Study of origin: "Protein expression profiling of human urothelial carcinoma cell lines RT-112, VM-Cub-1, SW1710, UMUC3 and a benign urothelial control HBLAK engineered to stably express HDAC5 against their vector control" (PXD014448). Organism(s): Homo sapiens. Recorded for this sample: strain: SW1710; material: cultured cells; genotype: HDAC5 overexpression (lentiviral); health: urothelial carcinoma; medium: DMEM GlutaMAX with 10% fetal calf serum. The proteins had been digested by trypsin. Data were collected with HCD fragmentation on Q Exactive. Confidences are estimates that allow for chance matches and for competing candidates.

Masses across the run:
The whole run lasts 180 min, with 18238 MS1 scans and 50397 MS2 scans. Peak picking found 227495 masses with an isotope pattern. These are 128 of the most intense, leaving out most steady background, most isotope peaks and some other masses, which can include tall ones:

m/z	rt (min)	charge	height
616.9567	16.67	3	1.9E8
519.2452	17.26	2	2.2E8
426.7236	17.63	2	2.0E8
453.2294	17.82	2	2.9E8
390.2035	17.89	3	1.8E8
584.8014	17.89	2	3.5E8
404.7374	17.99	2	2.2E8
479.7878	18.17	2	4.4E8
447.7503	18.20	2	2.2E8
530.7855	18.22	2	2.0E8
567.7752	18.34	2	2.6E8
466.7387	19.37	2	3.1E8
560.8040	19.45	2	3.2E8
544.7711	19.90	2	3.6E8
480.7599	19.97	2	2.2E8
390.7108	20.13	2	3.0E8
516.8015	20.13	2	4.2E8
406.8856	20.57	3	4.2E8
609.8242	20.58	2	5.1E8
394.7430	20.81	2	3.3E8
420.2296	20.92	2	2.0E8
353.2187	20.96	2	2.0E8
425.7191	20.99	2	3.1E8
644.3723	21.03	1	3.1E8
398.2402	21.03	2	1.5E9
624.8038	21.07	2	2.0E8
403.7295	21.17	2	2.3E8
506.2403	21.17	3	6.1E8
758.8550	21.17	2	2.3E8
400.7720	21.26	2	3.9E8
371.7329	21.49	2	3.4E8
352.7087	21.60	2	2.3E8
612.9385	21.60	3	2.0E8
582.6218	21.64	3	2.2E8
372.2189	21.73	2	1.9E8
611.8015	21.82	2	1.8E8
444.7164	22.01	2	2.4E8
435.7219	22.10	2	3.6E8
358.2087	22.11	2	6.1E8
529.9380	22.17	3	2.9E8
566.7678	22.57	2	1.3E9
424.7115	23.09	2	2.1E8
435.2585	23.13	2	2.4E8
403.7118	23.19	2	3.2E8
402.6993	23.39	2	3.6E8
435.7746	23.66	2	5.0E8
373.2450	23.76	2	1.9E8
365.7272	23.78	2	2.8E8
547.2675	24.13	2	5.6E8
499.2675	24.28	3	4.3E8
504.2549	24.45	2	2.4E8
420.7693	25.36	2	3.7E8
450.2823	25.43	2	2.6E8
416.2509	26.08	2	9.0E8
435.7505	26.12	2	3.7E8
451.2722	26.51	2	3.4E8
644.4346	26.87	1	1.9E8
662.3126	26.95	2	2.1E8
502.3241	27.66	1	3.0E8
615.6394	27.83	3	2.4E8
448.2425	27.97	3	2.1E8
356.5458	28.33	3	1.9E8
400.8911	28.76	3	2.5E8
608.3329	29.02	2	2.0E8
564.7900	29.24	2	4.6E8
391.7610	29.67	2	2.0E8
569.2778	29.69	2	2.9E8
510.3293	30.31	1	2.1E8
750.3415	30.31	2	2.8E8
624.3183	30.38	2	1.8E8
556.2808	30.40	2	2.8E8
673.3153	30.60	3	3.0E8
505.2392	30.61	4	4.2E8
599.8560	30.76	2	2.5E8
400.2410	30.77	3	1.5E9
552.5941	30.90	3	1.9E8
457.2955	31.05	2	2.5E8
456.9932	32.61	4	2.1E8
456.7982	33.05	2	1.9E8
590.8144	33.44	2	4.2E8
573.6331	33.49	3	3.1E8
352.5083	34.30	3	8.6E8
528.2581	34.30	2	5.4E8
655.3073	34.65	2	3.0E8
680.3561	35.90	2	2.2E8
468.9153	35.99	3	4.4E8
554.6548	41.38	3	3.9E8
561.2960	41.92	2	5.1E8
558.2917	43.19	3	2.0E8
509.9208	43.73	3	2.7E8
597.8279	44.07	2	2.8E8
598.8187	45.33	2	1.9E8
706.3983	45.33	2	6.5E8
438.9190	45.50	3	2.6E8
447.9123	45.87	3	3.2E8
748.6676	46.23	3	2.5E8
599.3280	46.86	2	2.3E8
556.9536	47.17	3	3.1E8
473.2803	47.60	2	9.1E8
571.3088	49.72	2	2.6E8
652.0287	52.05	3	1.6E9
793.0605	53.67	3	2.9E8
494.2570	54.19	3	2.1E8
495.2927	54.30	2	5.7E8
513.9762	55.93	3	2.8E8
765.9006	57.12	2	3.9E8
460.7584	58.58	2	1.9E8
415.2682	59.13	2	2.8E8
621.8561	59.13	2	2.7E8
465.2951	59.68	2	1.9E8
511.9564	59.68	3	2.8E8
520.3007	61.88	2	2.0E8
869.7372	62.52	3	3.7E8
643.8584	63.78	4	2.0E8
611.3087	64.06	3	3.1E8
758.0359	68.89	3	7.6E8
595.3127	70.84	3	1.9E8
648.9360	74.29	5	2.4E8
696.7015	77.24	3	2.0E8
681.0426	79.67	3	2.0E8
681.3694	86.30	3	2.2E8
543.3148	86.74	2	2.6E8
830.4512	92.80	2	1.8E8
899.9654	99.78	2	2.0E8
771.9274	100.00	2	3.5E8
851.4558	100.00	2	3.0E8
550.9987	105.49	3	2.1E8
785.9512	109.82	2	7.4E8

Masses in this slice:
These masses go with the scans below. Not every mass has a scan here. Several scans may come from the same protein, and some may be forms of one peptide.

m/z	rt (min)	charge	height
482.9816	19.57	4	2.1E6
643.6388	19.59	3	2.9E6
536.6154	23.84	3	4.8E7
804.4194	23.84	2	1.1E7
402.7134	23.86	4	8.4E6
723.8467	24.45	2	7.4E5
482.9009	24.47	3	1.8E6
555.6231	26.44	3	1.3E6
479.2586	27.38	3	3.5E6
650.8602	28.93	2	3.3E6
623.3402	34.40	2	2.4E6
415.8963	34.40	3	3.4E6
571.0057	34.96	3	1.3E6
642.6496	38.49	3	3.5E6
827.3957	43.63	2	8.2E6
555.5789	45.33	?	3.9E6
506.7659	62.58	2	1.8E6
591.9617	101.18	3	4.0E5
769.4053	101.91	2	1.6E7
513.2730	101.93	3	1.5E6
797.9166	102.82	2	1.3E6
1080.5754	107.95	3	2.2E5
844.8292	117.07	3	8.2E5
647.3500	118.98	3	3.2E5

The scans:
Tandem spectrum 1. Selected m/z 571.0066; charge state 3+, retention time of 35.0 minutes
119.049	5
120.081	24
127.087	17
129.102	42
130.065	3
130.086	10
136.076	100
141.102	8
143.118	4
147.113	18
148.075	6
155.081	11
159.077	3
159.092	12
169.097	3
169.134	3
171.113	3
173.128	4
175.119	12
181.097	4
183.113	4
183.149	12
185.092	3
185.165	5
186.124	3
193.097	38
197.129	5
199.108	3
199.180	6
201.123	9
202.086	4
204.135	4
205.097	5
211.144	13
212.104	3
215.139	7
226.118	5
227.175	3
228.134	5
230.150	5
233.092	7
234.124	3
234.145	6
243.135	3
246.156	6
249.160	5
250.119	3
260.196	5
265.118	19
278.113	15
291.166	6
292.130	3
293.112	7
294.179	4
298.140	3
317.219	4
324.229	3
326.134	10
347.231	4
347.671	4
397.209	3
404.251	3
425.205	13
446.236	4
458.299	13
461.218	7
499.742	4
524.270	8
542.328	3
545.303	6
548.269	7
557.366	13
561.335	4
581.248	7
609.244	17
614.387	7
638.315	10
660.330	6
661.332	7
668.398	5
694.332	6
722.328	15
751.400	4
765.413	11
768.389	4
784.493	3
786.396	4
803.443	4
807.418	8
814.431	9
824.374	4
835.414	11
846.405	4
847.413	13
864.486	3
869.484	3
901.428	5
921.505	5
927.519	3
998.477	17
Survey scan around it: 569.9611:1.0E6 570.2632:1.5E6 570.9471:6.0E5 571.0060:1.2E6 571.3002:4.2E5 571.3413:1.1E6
Candidates:
#1 [Carbamidomethyl]-KKELEEIVQPIISK - very weak
#2 K[Carbamidomethyl]KELEEIVQPIISK - very weak
Positional isomers that this scan does not fully resolve.
Protein: Endoplasmic reticulum chaperone BiP (HSPA5, P11021), if the peptide is right
Assigned peaks, taking the likeliest candidate: {"y1": 147.113, "y2": 234.145, "y3": 347.231, "y5": 557.366, "y7": 784.493, "b1": 186.124, "b6": 814.431, "b7": 927.519, "y1-H2O": 129.102, "y1-NH3": 130.086, "y6-NH3": 668.398}

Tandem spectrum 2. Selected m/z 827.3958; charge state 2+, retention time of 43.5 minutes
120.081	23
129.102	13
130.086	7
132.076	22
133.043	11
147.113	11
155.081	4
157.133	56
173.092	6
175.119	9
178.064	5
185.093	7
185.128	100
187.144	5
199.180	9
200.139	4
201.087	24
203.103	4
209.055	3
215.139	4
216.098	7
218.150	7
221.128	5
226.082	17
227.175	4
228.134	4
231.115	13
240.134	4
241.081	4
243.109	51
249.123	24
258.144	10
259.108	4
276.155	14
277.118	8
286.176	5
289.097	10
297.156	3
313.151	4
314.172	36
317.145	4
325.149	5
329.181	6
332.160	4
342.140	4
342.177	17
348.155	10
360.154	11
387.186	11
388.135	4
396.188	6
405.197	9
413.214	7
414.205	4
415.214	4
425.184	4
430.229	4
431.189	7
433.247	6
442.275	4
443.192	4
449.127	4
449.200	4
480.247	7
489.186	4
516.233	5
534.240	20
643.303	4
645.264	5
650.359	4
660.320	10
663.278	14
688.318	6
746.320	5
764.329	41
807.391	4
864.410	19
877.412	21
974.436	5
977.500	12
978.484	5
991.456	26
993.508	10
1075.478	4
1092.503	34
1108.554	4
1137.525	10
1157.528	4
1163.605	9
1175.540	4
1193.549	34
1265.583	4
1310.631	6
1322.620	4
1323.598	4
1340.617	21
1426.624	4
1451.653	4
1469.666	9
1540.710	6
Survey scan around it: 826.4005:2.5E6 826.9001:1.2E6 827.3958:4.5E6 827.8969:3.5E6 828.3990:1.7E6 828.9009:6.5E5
Candidates:
#1 IAEFTTNLTEEEEK - very strong
Protein: Myosin-9 (MYH9, P35579)
Assigned peaks: {"y1": 147.113, "y2": 276.155, "y3": 405.197, "y4": 534.240, "y5": 663.278, "y6": 764.329, "y7": 877.412, "y8": 991.456, "y9": 1092.503, "y10": 1193.549, "y11": 1340.617, "y12": 1469.666, "y13": 1540.710, "b2": 185.128, "b3": 314.172, "y1-H2O": 129.102, "y1-NH3": 130.086, "y2-H2O": 258.144, "y3-H2O": 387.186, "y4-H2O": 516.233, "y6-H2O": 746.320, "y8-NH3": 974.436, "y9-NH3": 1075.478, "y10-H2O": 1175.540, "y11-H2O": 1322.620, "y11-NH3": 1323.598, "y12-H2O": 1451.653, "a2": 157.133, "a3": 286.176, "internal AE-CO": 173.092, "internal TT-H2O": 185.093, "internal LT-CO": 187.144, "internal NL-CO": 200.139, "internal AE": 201.087, "internal TT": 203.103, "internal LT": 215.139, "internal TN": 216.098, "internal FT-CO": 221.128, "internal NL": 228.134, "internal FT": 249.123, "internal EF-H2O": 259.108, "internal EF": 277.118, "internal TTN": 317.145, "internal TNL": 329.181, "internal AEF": 348.155, "internal EEE": 388.135, "internal TTNL": 430.229, "internal AEFT": 449.200, "imm(F)": 120.081}

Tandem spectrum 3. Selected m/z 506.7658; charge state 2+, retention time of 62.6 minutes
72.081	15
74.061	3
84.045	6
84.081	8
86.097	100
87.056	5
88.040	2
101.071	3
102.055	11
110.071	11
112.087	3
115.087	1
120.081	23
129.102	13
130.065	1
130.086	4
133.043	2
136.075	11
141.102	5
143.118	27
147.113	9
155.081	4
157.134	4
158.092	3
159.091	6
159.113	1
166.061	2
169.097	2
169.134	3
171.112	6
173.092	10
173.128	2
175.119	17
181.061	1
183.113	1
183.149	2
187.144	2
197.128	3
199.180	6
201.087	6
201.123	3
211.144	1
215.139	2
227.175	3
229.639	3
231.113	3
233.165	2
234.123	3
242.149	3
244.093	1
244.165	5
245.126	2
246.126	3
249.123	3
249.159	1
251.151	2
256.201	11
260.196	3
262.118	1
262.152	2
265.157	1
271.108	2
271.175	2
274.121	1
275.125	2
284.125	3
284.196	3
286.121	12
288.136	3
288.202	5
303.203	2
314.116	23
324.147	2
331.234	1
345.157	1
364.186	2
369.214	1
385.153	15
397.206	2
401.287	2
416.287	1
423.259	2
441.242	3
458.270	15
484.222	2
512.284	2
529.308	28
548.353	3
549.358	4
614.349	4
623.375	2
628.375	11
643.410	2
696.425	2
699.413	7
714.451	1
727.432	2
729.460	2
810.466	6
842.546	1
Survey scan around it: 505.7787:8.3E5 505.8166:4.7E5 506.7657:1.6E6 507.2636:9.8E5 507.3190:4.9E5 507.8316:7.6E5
Candidates:
#1 C[Pyro-carbamidomethyl]GIAVAPVSR - moderate
Protein: Dipeptidyl peptidase 4 (DPP4, P27487), if the peptide is right
Assigned peaks: {"y1": 175.119, "y2": 262.152, "y4": 458.270, "y5": 529.308, "y5++": 265.157, "y6": 628.375, "y7": 699.413, "b3": 314.116, "b4": 385.153, "b5": 484.222, "y1-NH3": 158.092, "y2-NH3": 245.126, "y4-NH3": 441.242, "y5-NH3": 512.284, "a3": 286.121, "internal AP-CO": 141.102, "internal GI-CO": 143.118, "internal AP": 169.097, "internal PV-CO": 169.134, "internal GI": 171.112, "internal PV": 197.128, "internal GIA": 242.149, "internal IAV": 284.196, "imm(V)": 72.081, "imm(L/I)": 86.097, "imm(R-NH3)": 112.087}

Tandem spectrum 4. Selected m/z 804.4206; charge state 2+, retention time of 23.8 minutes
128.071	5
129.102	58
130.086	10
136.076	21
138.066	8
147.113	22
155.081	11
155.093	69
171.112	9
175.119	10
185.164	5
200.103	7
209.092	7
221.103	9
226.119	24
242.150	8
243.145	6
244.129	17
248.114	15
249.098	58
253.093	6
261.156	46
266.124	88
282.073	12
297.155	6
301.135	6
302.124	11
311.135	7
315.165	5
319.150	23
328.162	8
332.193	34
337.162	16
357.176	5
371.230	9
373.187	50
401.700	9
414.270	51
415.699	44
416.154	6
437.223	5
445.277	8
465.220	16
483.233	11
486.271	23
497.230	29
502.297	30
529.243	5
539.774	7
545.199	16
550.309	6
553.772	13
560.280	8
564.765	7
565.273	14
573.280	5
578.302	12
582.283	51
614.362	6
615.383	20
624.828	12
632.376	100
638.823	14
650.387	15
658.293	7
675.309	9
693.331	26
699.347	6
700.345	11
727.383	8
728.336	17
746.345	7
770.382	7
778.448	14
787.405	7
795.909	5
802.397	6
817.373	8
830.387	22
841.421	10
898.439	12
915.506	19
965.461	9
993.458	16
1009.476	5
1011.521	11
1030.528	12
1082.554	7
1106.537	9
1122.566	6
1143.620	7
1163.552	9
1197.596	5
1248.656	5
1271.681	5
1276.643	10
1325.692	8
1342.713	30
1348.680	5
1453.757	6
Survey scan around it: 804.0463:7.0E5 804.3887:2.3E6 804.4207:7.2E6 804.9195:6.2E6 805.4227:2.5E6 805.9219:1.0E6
Candidates:
#1 HQAQIDHYLGLANK - very strong
Protein: Reticulon-4 (RTN4, Q9NQC3)
Assigned peaks: {"y1": 147.113, "y2": 261.156, "y3": 332.193, "y4": 445.277, "y5": 502.297, "y6": 615.383, "y7": 778.448, "y8": 915.506, "y9": 1030.528, "y10": 1143.620, "y11": 1271.681, "y12": 1342.713, "b2": 266.124, "b3": 337.162, "b4": 465.220, "b5": 578.302, "b6": 693.331, "b7": 830.387, "b7++": 415.699, "b8": 993.458, "b8++": 497.230, "b9": 1106.537, "b9++": 553.772, "b10": 1163.552, "b10++": 582.283, "b11": 1276.643, "b11++": 638.823, "y1-H2O": 129.102, "y1-NH3": 130.086, "y2-H2O": 243.145, "y2-NH3": 244.129, "y3-NH3": 315.165, "y12-NH3": 1325.692, "b2-H2O": 248.114, "b2-NH3": 249.098, "b3-H2O": 319.150, "b10-H2O++": 573.280, "a4": 437.223, "a5": 550.309, "a7": 802.397, "a8": 965.461, "a11": 1248.656, "precursor-NH3++": 795.909, "internal LG": 171.112, "internal QA": 200.103, "internal QI": 242.150, "internal DH": 253.093, "internal QAQ": 328.162, "internal QID": 357.176, "internal DHY": 416.154, "internal IDHY": 529.243, "imm(Y)": 136.076}

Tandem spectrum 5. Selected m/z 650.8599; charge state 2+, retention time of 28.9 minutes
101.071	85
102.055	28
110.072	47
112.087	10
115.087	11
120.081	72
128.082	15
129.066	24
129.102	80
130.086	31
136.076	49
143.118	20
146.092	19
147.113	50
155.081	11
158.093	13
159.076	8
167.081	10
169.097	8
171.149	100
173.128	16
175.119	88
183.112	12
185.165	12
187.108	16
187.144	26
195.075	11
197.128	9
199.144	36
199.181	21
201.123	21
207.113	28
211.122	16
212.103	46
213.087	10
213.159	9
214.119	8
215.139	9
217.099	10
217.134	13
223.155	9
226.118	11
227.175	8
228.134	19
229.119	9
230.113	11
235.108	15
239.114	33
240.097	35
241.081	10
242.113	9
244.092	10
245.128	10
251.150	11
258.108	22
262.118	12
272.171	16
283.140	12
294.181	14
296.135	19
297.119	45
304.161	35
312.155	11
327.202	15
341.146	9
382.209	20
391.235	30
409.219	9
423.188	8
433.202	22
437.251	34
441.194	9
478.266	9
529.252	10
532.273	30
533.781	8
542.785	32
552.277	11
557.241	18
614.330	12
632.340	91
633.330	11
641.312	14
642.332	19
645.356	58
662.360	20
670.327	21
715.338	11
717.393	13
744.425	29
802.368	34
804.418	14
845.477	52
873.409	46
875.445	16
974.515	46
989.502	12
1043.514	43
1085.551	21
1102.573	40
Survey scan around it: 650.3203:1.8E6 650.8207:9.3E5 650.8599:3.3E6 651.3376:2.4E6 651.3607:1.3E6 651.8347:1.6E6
Candidates:
#1 VVQETVLVEER - very strong
Protein: Band 4.1-like protein 3 (EPB41L3, Q9Y2J2)
Assigned peaks: {"y1": 175.119, "y2": 304.161, "y3": 433.202, "y4": 532.273, "y5": 645.356, "y6": 744.425, "y7": 845.477, "y8": 974.515, "y9": 1102.573, "b2": 199.144, "b3": 327.202, "y1-NH3": 158.093, "y9-NH3": 1085.551, "y9-H2O++": 542.785, "a2": 171.149, "imm(Q)": 101.071, "imm(E)": 102.055, "imm(R-NH3)": 112.087}
Likely interfering peptide: QQGLASYDYVR [z=2] - y3 437.251, y4 552.277, y5 715.338, y6 802.368, y7 873.409, y9 1043.514

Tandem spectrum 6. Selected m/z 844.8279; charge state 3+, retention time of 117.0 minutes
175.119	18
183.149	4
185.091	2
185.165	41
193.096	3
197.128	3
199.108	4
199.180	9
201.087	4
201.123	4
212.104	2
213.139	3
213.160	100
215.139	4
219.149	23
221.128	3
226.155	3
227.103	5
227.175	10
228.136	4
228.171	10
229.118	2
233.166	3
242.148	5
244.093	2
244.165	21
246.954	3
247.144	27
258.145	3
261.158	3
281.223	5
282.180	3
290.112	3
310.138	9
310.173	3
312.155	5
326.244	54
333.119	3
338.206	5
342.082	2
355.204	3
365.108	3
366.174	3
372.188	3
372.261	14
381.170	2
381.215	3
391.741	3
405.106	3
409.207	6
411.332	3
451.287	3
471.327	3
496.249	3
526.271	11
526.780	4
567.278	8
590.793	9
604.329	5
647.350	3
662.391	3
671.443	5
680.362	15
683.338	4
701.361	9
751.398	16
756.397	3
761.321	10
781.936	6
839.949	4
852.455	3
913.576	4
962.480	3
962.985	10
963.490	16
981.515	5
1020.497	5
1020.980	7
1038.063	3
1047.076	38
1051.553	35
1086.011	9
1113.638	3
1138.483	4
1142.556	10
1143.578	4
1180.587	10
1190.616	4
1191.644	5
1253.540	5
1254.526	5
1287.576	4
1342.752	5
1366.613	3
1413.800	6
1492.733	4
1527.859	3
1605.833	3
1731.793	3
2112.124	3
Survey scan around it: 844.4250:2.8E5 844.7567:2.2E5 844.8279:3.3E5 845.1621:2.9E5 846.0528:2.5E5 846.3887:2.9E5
Candidates:
#1 VLLLPPDVSALATQAEIESIVKPK isolated at M+1 - strong
Assigned peaks: {"y2": 244.165, "y3": 372.261, "y4": 471.327, "y6": 671.443, "y8": 913.576, "y10": 1113.638, "y12": 1342.752, "y13": 1413.800, "y20++": 1047.076, "b2": 213.160, "b3": 326.244, "y2-H2O": 226.155, "y7-H2O++": 391.741, "y20-H2O++": 1038.063, "a2": 185.165, "internal VSA": 258.145, "internal PPD": 310.138, "internal PDV": 312.155, "internal ATQA": 372.188, "internal PPDV": 409.207, "internal PPDVSA": 567.278}

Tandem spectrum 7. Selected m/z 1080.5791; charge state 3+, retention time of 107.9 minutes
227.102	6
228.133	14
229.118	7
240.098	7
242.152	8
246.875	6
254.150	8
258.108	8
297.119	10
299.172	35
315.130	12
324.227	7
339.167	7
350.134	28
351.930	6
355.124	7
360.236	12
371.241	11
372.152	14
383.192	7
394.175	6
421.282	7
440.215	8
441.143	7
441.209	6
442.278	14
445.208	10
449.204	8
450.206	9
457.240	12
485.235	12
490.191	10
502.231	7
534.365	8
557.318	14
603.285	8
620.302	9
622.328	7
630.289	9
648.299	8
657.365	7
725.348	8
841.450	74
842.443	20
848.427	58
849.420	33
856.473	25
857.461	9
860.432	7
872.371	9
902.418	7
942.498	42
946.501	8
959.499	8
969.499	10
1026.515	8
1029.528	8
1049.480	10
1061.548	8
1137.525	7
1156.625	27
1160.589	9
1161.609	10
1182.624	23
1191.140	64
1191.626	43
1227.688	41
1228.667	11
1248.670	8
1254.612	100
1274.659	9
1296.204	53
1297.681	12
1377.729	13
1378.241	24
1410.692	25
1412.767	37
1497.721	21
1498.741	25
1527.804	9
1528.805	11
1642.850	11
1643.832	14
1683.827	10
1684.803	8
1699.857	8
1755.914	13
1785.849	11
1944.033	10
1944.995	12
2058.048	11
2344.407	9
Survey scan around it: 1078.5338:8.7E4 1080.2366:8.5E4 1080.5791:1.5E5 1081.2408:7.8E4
Candidates:
#1 GEQGLYPLPLLNSTLDDGKATLTPSNTPLGR isolated at M+1 - very strong
Protein: Paired box protein Pax-8 (PAX8, Q06710)
Assigned peaks: {"y4": 442.278, "y6": 657.365, "y8": 841.450, "y9": 942.498, "y11": 1156.625, "y12": 1227.688, "y14": 1412.767, "y15": 1527.804, "y16": 1642.850, "y17": 1755.914, "y19": 1944.033, "y20": 2058.048, "y20++": 1029.528, "y23++": 1191.140, "y25++": 1296.204, "y26++": 1377.729, "b3": 315.130, "b4": 372.152, "b5": 485.235, "b6": 648.299, "y23-NH3++": 1182.624, "b3-H2O": 297.119, "b4-NH3": 355.124, "b6-H2O": 630.289, "a5": 457.240, "a6": 620.302, "internal QGL": 299.172, "internal LPL": 324.227, "internal PLPL": 421.282, "internal PLPLL": 534.365, "y26++ iso1": 1378.241, "y15 iso1": 1528.805}

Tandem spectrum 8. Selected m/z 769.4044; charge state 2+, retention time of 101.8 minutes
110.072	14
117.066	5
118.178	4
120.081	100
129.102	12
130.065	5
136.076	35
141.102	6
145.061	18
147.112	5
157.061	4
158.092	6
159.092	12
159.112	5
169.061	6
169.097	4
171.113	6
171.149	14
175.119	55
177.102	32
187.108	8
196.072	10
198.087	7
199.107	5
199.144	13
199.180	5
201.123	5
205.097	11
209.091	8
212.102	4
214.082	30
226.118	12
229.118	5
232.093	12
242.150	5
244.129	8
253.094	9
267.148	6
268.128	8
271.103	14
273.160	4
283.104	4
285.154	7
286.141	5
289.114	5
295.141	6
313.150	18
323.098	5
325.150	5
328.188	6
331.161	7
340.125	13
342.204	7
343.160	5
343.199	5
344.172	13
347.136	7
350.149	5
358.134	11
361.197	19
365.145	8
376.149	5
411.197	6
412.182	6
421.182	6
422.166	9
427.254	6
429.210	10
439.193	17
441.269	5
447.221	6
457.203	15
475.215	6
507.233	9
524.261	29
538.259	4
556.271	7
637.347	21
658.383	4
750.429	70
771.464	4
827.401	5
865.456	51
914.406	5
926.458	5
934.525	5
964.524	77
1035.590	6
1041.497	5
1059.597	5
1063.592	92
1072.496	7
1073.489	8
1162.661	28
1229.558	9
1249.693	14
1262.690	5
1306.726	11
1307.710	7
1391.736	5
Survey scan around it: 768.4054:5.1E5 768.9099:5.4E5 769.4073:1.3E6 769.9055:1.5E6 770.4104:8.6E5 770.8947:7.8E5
Candidates:
#1 GSSGSVVVDLLYWR - very strong
Protein: a variant or close relative of Reticulon-4 (RTN4, Q9NQC3)
Assigned peaks: {"y1": 175.119, "y2": 361.197, "y3": 524.261, "y4": 637.347, "y5": 750.429, "y6": 865.456, "y7": 964.524, "y8": 1063.592, "y9": 1162.661, "y10": 1249.693, "y11": 1306.726, "b2": 145.061, "b3": 232.093, "b4": 289.114, "b5": 376.149, "b6": 475.215, "y1-NH3": 158.092, "y2-NH3": 344.172, "y3-NH3": 507.233, "b3-H2O": 214.082, "b4-H2O": 271.103, "b5-H2O": 358.134, "b6-H2O": 457.203, "b7-H2O": 556.271, "a2": 117.066, "a6": 447.221, "internal SV-CO": 159.112, "internal SV-H2O": 169.097, "internal VV-CO": 171.149, "internal SV": 187.108, "internal VV": 199.144, "internal DL-CO": 201.123, "internal GSV-H2O": 226.118, "internal DL": 229.118, "internal GSV": 244.129, "internal VDL": 328.188, "internal SGSV": 331.161, "internal DLL": 342.204, "internal GSVV": 343.199, "internal YW": 350.149, "internal VVDL": 427.254, "internal VDLL": 441.269, "imm(Y)": 136.076, "imm(W)": 159.092}

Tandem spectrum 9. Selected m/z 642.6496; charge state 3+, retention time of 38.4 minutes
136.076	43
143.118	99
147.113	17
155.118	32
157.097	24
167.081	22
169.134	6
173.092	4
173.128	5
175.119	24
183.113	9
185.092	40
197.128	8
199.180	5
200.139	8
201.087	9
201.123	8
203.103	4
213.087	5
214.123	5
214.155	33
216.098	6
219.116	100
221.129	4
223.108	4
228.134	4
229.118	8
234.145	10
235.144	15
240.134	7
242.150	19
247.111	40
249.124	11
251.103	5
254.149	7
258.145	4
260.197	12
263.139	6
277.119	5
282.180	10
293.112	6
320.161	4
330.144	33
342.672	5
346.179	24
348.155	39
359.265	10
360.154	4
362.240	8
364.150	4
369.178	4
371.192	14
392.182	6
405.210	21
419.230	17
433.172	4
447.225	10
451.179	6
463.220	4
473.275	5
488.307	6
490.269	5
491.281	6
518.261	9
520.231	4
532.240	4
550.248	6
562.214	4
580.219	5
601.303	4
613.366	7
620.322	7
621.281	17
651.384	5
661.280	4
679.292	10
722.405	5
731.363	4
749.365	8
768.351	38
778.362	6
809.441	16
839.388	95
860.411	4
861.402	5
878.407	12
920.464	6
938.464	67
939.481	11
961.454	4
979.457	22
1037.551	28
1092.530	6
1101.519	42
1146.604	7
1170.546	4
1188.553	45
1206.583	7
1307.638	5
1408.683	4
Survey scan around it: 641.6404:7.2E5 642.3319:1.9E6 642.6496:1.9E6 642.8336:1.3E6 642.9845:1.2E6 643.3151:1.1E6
Candidates:
#1 [Carbamidomethyl]-IAEFTTNLTEEEEKSK - moderate
Protein: Myosin-9 (MYH9, P35579), if the peptide is right
Assigned peaks: {"y1": 147.113, "y2": 234.145, "y3": 362.240, "y4": 491.281, "y5": 620.322, "y6": 749.365, "y7": 878.407, "y8": 979.457, "y9": 1092.530, "y10": 1206.583, "y11": 1307.638, "y12": 1408.683, "b2": 242.150, "b3": 371.192, "b4": 518.261, "y4-H2O": 473.275, "y6-H2O": 731.363, "y8-H2O": 961.454, "b5-H2O": 601.303, "a1": 143.118, "a2": 214.155, "a4": 490.269, "internal AEF-H2O": 330.144, "internal AEF": 348.155}

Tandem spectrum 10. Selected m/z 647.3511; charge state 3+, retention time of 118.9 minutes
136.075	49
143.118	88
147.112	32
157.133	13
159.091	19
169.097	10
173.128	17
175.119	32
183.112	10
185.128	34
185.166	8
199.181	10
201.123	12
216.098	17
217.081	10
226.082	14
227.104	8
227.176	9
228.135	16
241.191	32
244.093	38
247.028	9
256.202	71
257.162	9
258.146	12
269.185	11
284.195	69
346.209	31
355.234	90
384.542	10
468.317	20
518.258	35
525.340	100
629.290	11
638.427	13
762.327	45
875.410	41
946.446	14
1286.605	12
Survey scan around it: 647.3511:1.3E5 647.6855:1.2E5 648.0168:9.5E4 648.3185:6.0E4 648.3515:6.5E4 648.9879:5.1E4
Candidates:
#1 [Carbamidomethyl]-ILAIGLINEALDEGDAQK - moderate
Protein: Ras GTPase-activating-like protein IQGAP1 (IQGAP1, P46940), if the peptide is right
Assigned peaks: {"y1": 147.112, "y3": 346.209, "y5": 518.258, "y7": 762.327, "y8": 875.410, "y9": 946.446, "b2": 284.195, "b3": 355.234, "b4": 468.317, "b5": 525.340, "b6": 638.427, "y2-H2O": 257.162, "y2-NH3": 258.146, "y6-H2O": 629.290, "a1": 143.118, "a2": 256.202, "internal LA-CO": 157.133, "internal LA": 185.128, "internal LI-CO": 199.181, "internal NE-CO": 216.098, "internal NE-H2O": 226.082, "internal LI": 227.176, "internal IN": 228.135, "internal NE": 244.093}

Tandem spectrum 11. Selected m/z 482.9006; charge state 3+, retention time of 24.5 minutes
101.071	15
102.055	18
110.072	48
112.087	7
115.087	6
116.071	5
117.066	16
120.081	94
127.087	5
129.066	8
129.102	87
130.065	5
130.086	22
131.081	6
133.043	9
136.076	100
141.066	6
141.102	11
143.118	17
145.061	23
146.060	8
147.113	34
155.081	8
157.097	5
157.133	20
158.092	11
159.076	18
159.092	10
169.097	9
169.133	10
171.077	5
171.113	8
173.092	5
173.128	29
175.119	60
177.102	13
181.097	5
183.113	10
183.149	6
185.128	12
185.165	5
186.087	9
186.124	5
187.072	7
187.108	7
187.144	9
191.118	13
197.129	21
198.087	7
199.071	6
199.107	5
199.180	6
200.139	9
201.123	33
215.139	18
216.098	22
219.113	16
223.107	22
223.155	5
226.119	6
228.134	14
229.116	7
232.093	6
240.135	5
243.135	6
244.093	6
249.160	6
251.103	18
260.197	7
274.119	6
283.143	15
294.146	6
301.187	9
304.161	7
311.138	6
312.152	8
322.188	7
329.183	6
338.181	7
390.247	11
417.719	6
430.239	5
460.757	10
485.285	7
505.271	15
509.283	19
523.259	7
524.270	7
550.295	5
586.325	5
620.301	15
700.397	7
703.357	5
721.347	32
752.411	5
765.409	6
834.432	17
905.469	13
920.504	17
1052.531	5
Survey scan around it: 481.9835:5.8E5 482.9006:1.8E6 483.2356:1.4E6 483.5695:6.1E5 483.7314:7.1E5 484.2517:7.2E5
Candidates:
#1 SGSYFALTDDSKR - very strong
Protein: tRNA (guanine-N(7)-)-methyltransferase non-catalytic subunit WDR4 (WDR4, P57081)
Assigned peaks: {"y1": 175.119, "y3": 390.247, "y4": 505.271, "y5": 620.301, "y6": 721.347, "y7": 834.432, "y7++": 417.719, "y8": 905.469, "y9": 1052.531, "b2": 145.061, "b3": 232.093, "y1-NH3": 158.092, "a2": 117.066, "imm(R-NH3)": 112.087, "imm(F)": 120.081, "imm(Y)": 136.076}

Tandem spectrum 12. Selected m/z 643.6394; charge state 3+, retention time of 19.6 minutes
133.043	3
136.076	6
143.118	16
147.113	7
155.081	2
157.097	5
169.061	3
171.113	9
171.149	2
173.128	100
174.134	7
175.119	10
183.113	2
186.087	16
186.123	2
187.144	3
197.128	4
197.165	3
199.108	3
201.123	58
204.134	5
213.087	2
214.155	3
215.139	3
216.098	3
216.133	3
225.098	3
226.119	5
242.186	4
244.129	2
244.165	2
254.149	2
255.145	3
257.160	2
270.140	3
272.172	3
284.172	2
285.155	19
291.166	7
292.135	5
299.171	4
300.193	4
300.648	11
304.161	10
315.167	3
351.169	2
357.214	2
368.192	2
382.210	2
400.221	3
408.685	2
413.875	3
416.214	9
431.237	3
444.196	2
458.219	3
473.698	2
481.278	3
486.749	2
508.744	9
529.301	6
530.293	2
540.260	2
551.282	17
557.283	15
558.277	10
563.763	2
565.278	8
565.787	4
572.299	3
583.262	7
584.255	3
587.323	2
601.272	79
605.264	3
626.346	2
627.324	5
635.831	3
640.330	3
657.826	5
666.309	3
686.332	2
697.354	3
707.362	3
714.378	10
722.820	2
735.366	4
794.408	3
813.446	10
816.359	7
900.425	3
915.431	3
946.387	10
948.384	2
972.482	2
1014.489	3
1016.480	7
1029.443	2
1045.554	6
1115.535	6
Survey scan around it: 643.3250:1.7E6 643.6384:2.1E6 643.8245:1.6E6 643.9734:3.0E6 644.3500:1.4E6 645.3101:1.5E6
Candidates:
#1 KDHFRNDTNTQSFYR - strong
Protein: F-box only protein 25 (FBXO25, Q8TCJ0)
Assigned peaks: {"y1": 175.119, "y7": 915.431, "y7++": 458.219, "y8": 1016.480, "y8++": 508.744, "b2": 244.129, "b2-H2O": 226.119, "a2": 216.133, "imm(Y)": 136.076}

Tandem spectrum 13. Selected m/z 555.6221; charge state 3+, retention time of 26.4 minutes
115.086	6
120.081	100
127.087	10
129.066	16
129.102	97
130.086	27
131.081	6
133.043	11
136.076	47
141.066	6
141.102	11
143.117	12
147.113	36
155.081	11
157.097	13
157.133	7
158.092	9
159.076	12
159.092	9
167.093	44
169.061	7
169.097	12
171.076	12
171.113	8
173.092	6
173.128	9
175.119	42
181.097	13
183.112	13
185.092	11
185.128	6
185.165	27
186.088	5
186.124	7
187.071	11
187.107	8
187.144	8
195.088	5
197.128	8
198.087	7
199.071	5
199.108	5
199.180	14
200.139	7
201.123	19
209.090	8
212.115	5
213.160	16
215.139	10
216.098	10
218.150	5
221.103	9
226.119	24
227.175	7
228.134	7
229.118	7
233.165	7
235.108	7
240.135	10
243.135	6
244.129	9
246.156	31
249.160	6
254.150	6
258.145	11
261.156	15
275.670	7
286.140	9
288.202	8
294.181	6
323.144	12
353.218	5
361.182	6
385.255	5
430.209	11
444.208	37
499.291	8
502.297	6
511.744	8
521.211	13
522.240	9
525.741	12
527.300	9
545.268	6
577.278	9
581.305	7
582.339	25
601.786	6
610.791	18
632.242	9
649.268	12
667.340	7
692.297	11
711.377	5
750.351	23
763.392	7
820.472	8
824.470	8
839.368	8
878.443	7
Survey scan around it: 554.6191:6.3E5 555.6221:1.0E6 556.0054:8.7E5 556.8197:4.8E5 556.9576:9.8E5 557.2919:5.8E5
Compared with scan 4, the neutral mass is about 57.02 Da heavier. The peaks in common include scan 4's y1, y2 and y5. Moved by the same mass, divided by the ion's charge: scan 4's b2 to 323.144, b4 to 522.240, b6 to 750.351, b7++ to 444.208, b8++ to 525.741.
Candidates:
#1 [Carbamidomethyl]-HQAQIDHYLGLANK - moderate
#2 H[Carbamidomethyl]QAQIDHYLGLANK - very weak
Positional isomers that this scan does not fully resolve.
Protein: Reticulon-4 (RTN4, Q9NQC3)
Assigned peaks, taking the likeliest candidate: {"y1": 147.113, "y2": 261.156, "y2++": 131.081, "y5": 502.297, "b1": 195.088, "b2": 323.144, "b4": 522.240, "b6": 750.351, "b7++": 444.208, "b8++": 525.741, "b10++": 610.791, "b11++": 667.340, "y1-H2O": 129.102, "y1-NH3": 130.086, "y2-NH3": 244.129, "b10-H2O++": 601.786, "a1": 167.093, "imm(Y)": 136.076}

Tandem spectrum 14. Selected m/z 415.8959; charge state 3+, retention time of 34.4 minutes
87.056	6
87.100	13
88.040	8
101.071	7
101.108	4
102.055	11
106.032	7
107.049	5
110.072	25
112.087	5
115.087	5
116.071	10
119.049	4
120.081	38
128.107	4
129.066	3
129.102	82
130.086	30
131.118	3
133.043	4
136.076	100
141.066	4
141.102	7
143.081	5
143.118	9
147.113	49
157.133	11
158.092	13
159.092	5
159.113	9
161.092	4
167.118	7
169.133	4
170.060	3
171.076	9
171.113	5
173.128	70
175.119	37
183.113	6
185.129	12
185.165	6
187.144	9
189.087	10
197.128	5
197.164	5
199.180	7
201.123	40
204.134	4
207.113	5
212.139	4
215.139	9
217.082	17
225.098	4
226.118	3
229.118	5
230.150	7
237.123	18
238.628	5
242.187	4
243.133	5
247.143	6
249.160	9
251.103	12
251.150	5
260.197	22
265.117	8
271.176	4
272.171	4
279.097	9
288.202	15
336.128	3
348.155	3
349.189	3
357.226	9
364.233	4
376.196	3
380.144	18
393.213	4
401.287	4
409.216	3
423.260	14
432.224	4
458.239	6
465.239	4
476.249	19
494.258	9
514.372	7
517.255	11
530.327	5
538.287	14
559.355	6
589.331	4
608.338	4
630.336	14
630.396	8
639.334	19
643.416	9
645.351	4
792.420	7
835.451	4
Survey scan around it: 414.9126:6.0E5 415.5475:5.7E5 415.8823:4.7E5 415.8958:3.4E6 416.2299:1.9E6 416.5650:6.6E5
Candidates:
#1 KTYTLTDYLK - very strong
Protein: Dipeptidyl peptidase 4 (DPP4, P27487)
Assigned peaks: {"y1": 147.113, "y2": 260.197, "y3": 423.260, "y4": 538.287, "y5": 639.334, "b2": 230.150, "b3": 393.213, "b4": 494.258, "y1-H2O": 129.102, "y1-NH3": 130.086, "y2-H2O": 242.187, "y7-H2O": 835.451, "b2-H2O": 212.139, "b4-H2O": 476.249, "b4-H2O++": 238.628, "b5-H2O": 589.331, "a1": 101.108, "internal TDY": 380.144, "imm(D)": 88.040, "imm(Y)": 136.076}

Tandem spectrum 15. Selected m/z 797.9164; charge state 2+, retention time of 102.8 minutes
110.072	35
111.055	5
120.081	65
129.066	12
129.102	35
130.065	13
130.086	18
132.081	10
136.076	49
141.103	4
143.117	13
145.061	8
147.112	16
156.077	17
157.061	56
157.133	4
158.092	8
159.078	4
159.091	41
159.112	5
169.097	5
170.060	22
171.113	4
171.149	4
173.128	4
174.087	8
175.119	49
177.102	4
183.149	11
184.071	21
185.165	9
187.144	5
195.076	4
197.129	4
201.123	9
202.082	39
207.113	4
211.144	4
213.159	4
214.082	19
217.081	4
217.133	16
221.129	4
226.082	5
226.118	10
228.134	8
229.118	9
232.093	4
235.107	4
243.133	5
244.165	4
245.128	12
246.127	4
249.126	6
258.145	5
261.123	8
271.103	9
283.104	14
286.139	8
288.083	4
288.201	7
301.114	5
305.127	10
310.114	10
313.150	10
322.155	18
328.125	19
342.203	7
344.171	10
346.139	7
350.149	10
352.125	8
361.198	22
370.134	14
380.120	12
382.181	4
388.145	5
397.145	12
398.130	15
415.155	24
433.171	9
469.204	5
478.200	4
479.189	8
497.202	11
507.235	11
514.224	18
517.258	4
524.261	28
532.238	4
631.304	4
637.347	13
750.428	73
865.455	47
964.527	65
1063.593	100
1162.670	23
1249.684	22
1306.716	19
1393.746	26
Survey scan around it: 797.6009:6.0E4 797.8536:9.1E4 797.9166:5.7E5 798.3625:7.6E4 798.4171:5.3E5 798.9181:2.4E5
Relative to scan 8, this peptide measures about 57.02 Da heavier. Shared peaks include that scan's y4, y5, y6, y7, y8, y9, y10 and y11. Moved by the same mass: that scan's b2 to 202.082, b4 to 346.139, b5 to 433.171, b6 to 532.238.
Candidates:
#1 [Carbamidomethyl]-GSSGSVVVDLLYWR - moderate
Protein: a variant or close relative of Reticulon-4 (RTN4, Q9NQC3), if the peptide is right
Assigned peaks: {"y1": 175.119, "y2": 361.198, "y3": 524.261, "y4": 637.347, "y5": 750.428, "y6": 865.455, "y7": 964.527, "y8": 1063.593, "y9": 1162.670, "y10": 1249.684, "y11": 1306.716, "y12": 1393.746, "b2": 202.082, "b4": 346.139, "b5": 433.171, "b6": 532.238, "b7": 631.304, "y1-NH3": 158.092, "y2-NH3": 344.171, "y3-NH3": 507.235, "b2-H2O": 184.071, "b3-H2O": 271.103, "b4-H2O": 328.125, "b5-H2O": 415.155, "b6-H2O": 514.224, "a2": 174.087, "internal SG": 145.061, "internal DL-CO": 201.123, "internal SSG-H2O": 214.082, "internal DL": 229.118, "internal SSG": 232.093, "internal YW-CO": 322.155, "internal DLL": 342.203, "internal YW": 350.149, "imm(Y)": 136.076, "imm(W)": 159.091}

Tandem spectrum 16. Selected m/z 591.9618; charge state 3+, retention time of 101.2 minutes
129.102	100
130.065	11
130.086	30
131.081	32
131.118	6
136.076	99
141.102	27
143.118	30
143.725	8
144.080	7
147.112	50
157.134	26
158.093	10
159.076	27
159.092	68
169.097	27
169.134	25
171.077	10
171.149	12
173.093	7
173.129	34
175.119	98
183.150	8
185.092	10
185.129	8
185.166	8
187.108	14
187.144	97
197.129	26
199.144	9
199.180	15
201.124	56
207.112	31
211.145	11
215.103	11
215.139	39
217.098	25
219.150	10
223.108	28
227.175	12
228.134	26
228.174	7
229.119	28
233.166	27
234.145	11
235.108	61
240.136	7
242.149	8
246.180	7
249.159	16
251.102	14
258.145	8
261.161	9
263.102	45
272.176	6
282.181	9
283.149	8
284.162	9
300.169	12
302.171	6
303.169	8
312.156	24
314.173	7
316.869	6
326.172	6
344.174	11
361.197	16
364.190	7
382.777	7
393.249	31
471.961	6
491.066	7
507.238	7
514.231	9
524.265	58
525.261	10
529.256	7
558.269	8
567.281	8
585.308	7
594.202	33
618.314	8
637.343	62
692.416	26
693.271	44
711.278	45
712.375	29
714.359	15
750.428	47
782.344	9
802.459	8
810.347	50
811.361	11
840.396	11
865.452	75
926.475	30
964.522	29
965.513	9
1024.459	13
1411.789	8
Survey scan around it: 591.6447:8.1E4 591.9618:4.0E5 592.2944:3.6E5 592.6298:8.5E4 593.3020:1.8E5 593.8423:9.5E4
Relative to scan 8, this peptide measures about 236.07 Da heavier. Shared peaks include that scan's y1, y2, y3, y4, y5, y6 and y7. Moved by the same mass: that scan's b6 to 711.278 (b7 here).
Candidates:
#1 RGS[Phospho]SGSVVVDLLYWR - weak
#2 RGSS[Phospho]GSVVVDLLYWR - weak
Positional isomers that this scan does not fully resolve.
Protein: a variant or close relative of Reticulon-4 (RTN4, Q9NQC3)
Assigned peaks, taking the likeliest candidate: {"y1": 175.119, "y2": 361.197, "y3": 524.265, "y4": 637.343, "y5": 750.428, "y6": 865.452, "y7": 964.522, "b7": 711.278, "b8": 810.347, "y1-NH3": 158.093, "y2-NH3": 344.174, "y3-NH3": 507.238, "b3-H3PO4": 283.149, "b6-H3PO4": 514.231, "b6-H2O": 594.202, "b7-H2O": 693.271, "b8-H3PO4": 712.375, "imm(Y)": 136.076, "imm(W)": 159.092}

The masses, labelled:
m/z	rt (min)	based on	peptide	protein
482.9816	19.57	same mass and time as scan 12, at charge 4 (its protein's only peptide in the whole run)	KDHFRNDTNTQSFYR	FBXO25 (rests on one peptide)
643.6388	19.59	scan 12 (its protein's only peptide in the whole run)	KDHFRNDTNTQSFYR	FBXO25 (rests on one peptide)
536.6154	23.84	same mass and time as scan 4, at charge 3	HQAQIDHYLGLANK	RTN4
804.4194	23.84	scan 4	HQAQIDHYLGLANK	RTN4
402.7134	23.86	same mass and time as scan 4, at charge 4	HQAQIDHYLGLANK	RTN4
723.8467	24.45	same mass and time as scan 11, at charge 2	SGSYFALTDDSKR	WDR4
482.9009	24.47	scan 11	SGSYFALTDDSKR	WDR4
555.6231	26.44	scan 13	[Carbamidomethyl]-HQAQIDHYLGLANK (site uncertain)	RTN4
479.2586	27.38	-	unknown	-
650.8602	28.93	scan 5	VVQETVLVEER	EPB41L3
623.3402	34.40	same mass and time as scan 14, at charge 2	KTYTLTDYLK	DPP4
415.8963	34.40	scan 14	KTYTLTDYLK	DPP4
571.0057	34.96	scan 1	[Carbamidomethyl]-KKELEEIVQPIISK (only a guess)	HSPA5, if the peptide is right
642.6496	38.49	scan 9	[Carbamidomethyl]-IAEFTTNLTEEEEKSK (uncertain)	MYH9, if the peptide is right
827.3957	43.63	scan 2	IAEFTTNLTEEEEK	MYH9
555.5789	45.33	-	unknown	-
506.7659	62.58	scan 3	C[Pyro-carbamidomethyl]GIAVAPVSR (uncertain)	DPP4, if the peptide is right
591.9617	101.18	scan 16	RGS[Phospho]SGSVVVDLLYWR (site uncertain)	a variant or close relative of RTN4
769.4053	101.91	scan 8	GSSGSVVVDLLYWR	a variant or close relative of RTN4
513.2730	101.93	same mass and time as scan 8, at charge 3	GSSGSVVVDLLYWR	a variant or close relative of RTN4
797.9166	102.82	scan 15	[Carbamidomethyl]-GSSGSVVVDLLYWR (uncertain)	a variant or close relative of RTN4, if the peptide is right
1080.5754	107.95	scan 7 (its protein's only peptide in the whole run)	GEQGLYPLPLLNSTLDDGKATLTPSNTPLGR isolated at M+1	PAX8 (rests on one peptide)
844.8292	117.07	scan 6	VLLLPPDVSALATQAEIESIVKPK isolated at M+1	-
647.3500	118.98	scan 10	[Carbamidomethyl]-ILAIGLINEALDEGDAQK (uncertain)	IQGAP1, if the peptide is right

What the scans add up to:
- Scans 4, 8, 13 and 16: 3 peptides of Reticulon-4 (RTN4, Q9NQC3) or of its close relatives. Scan 15 may belong here too.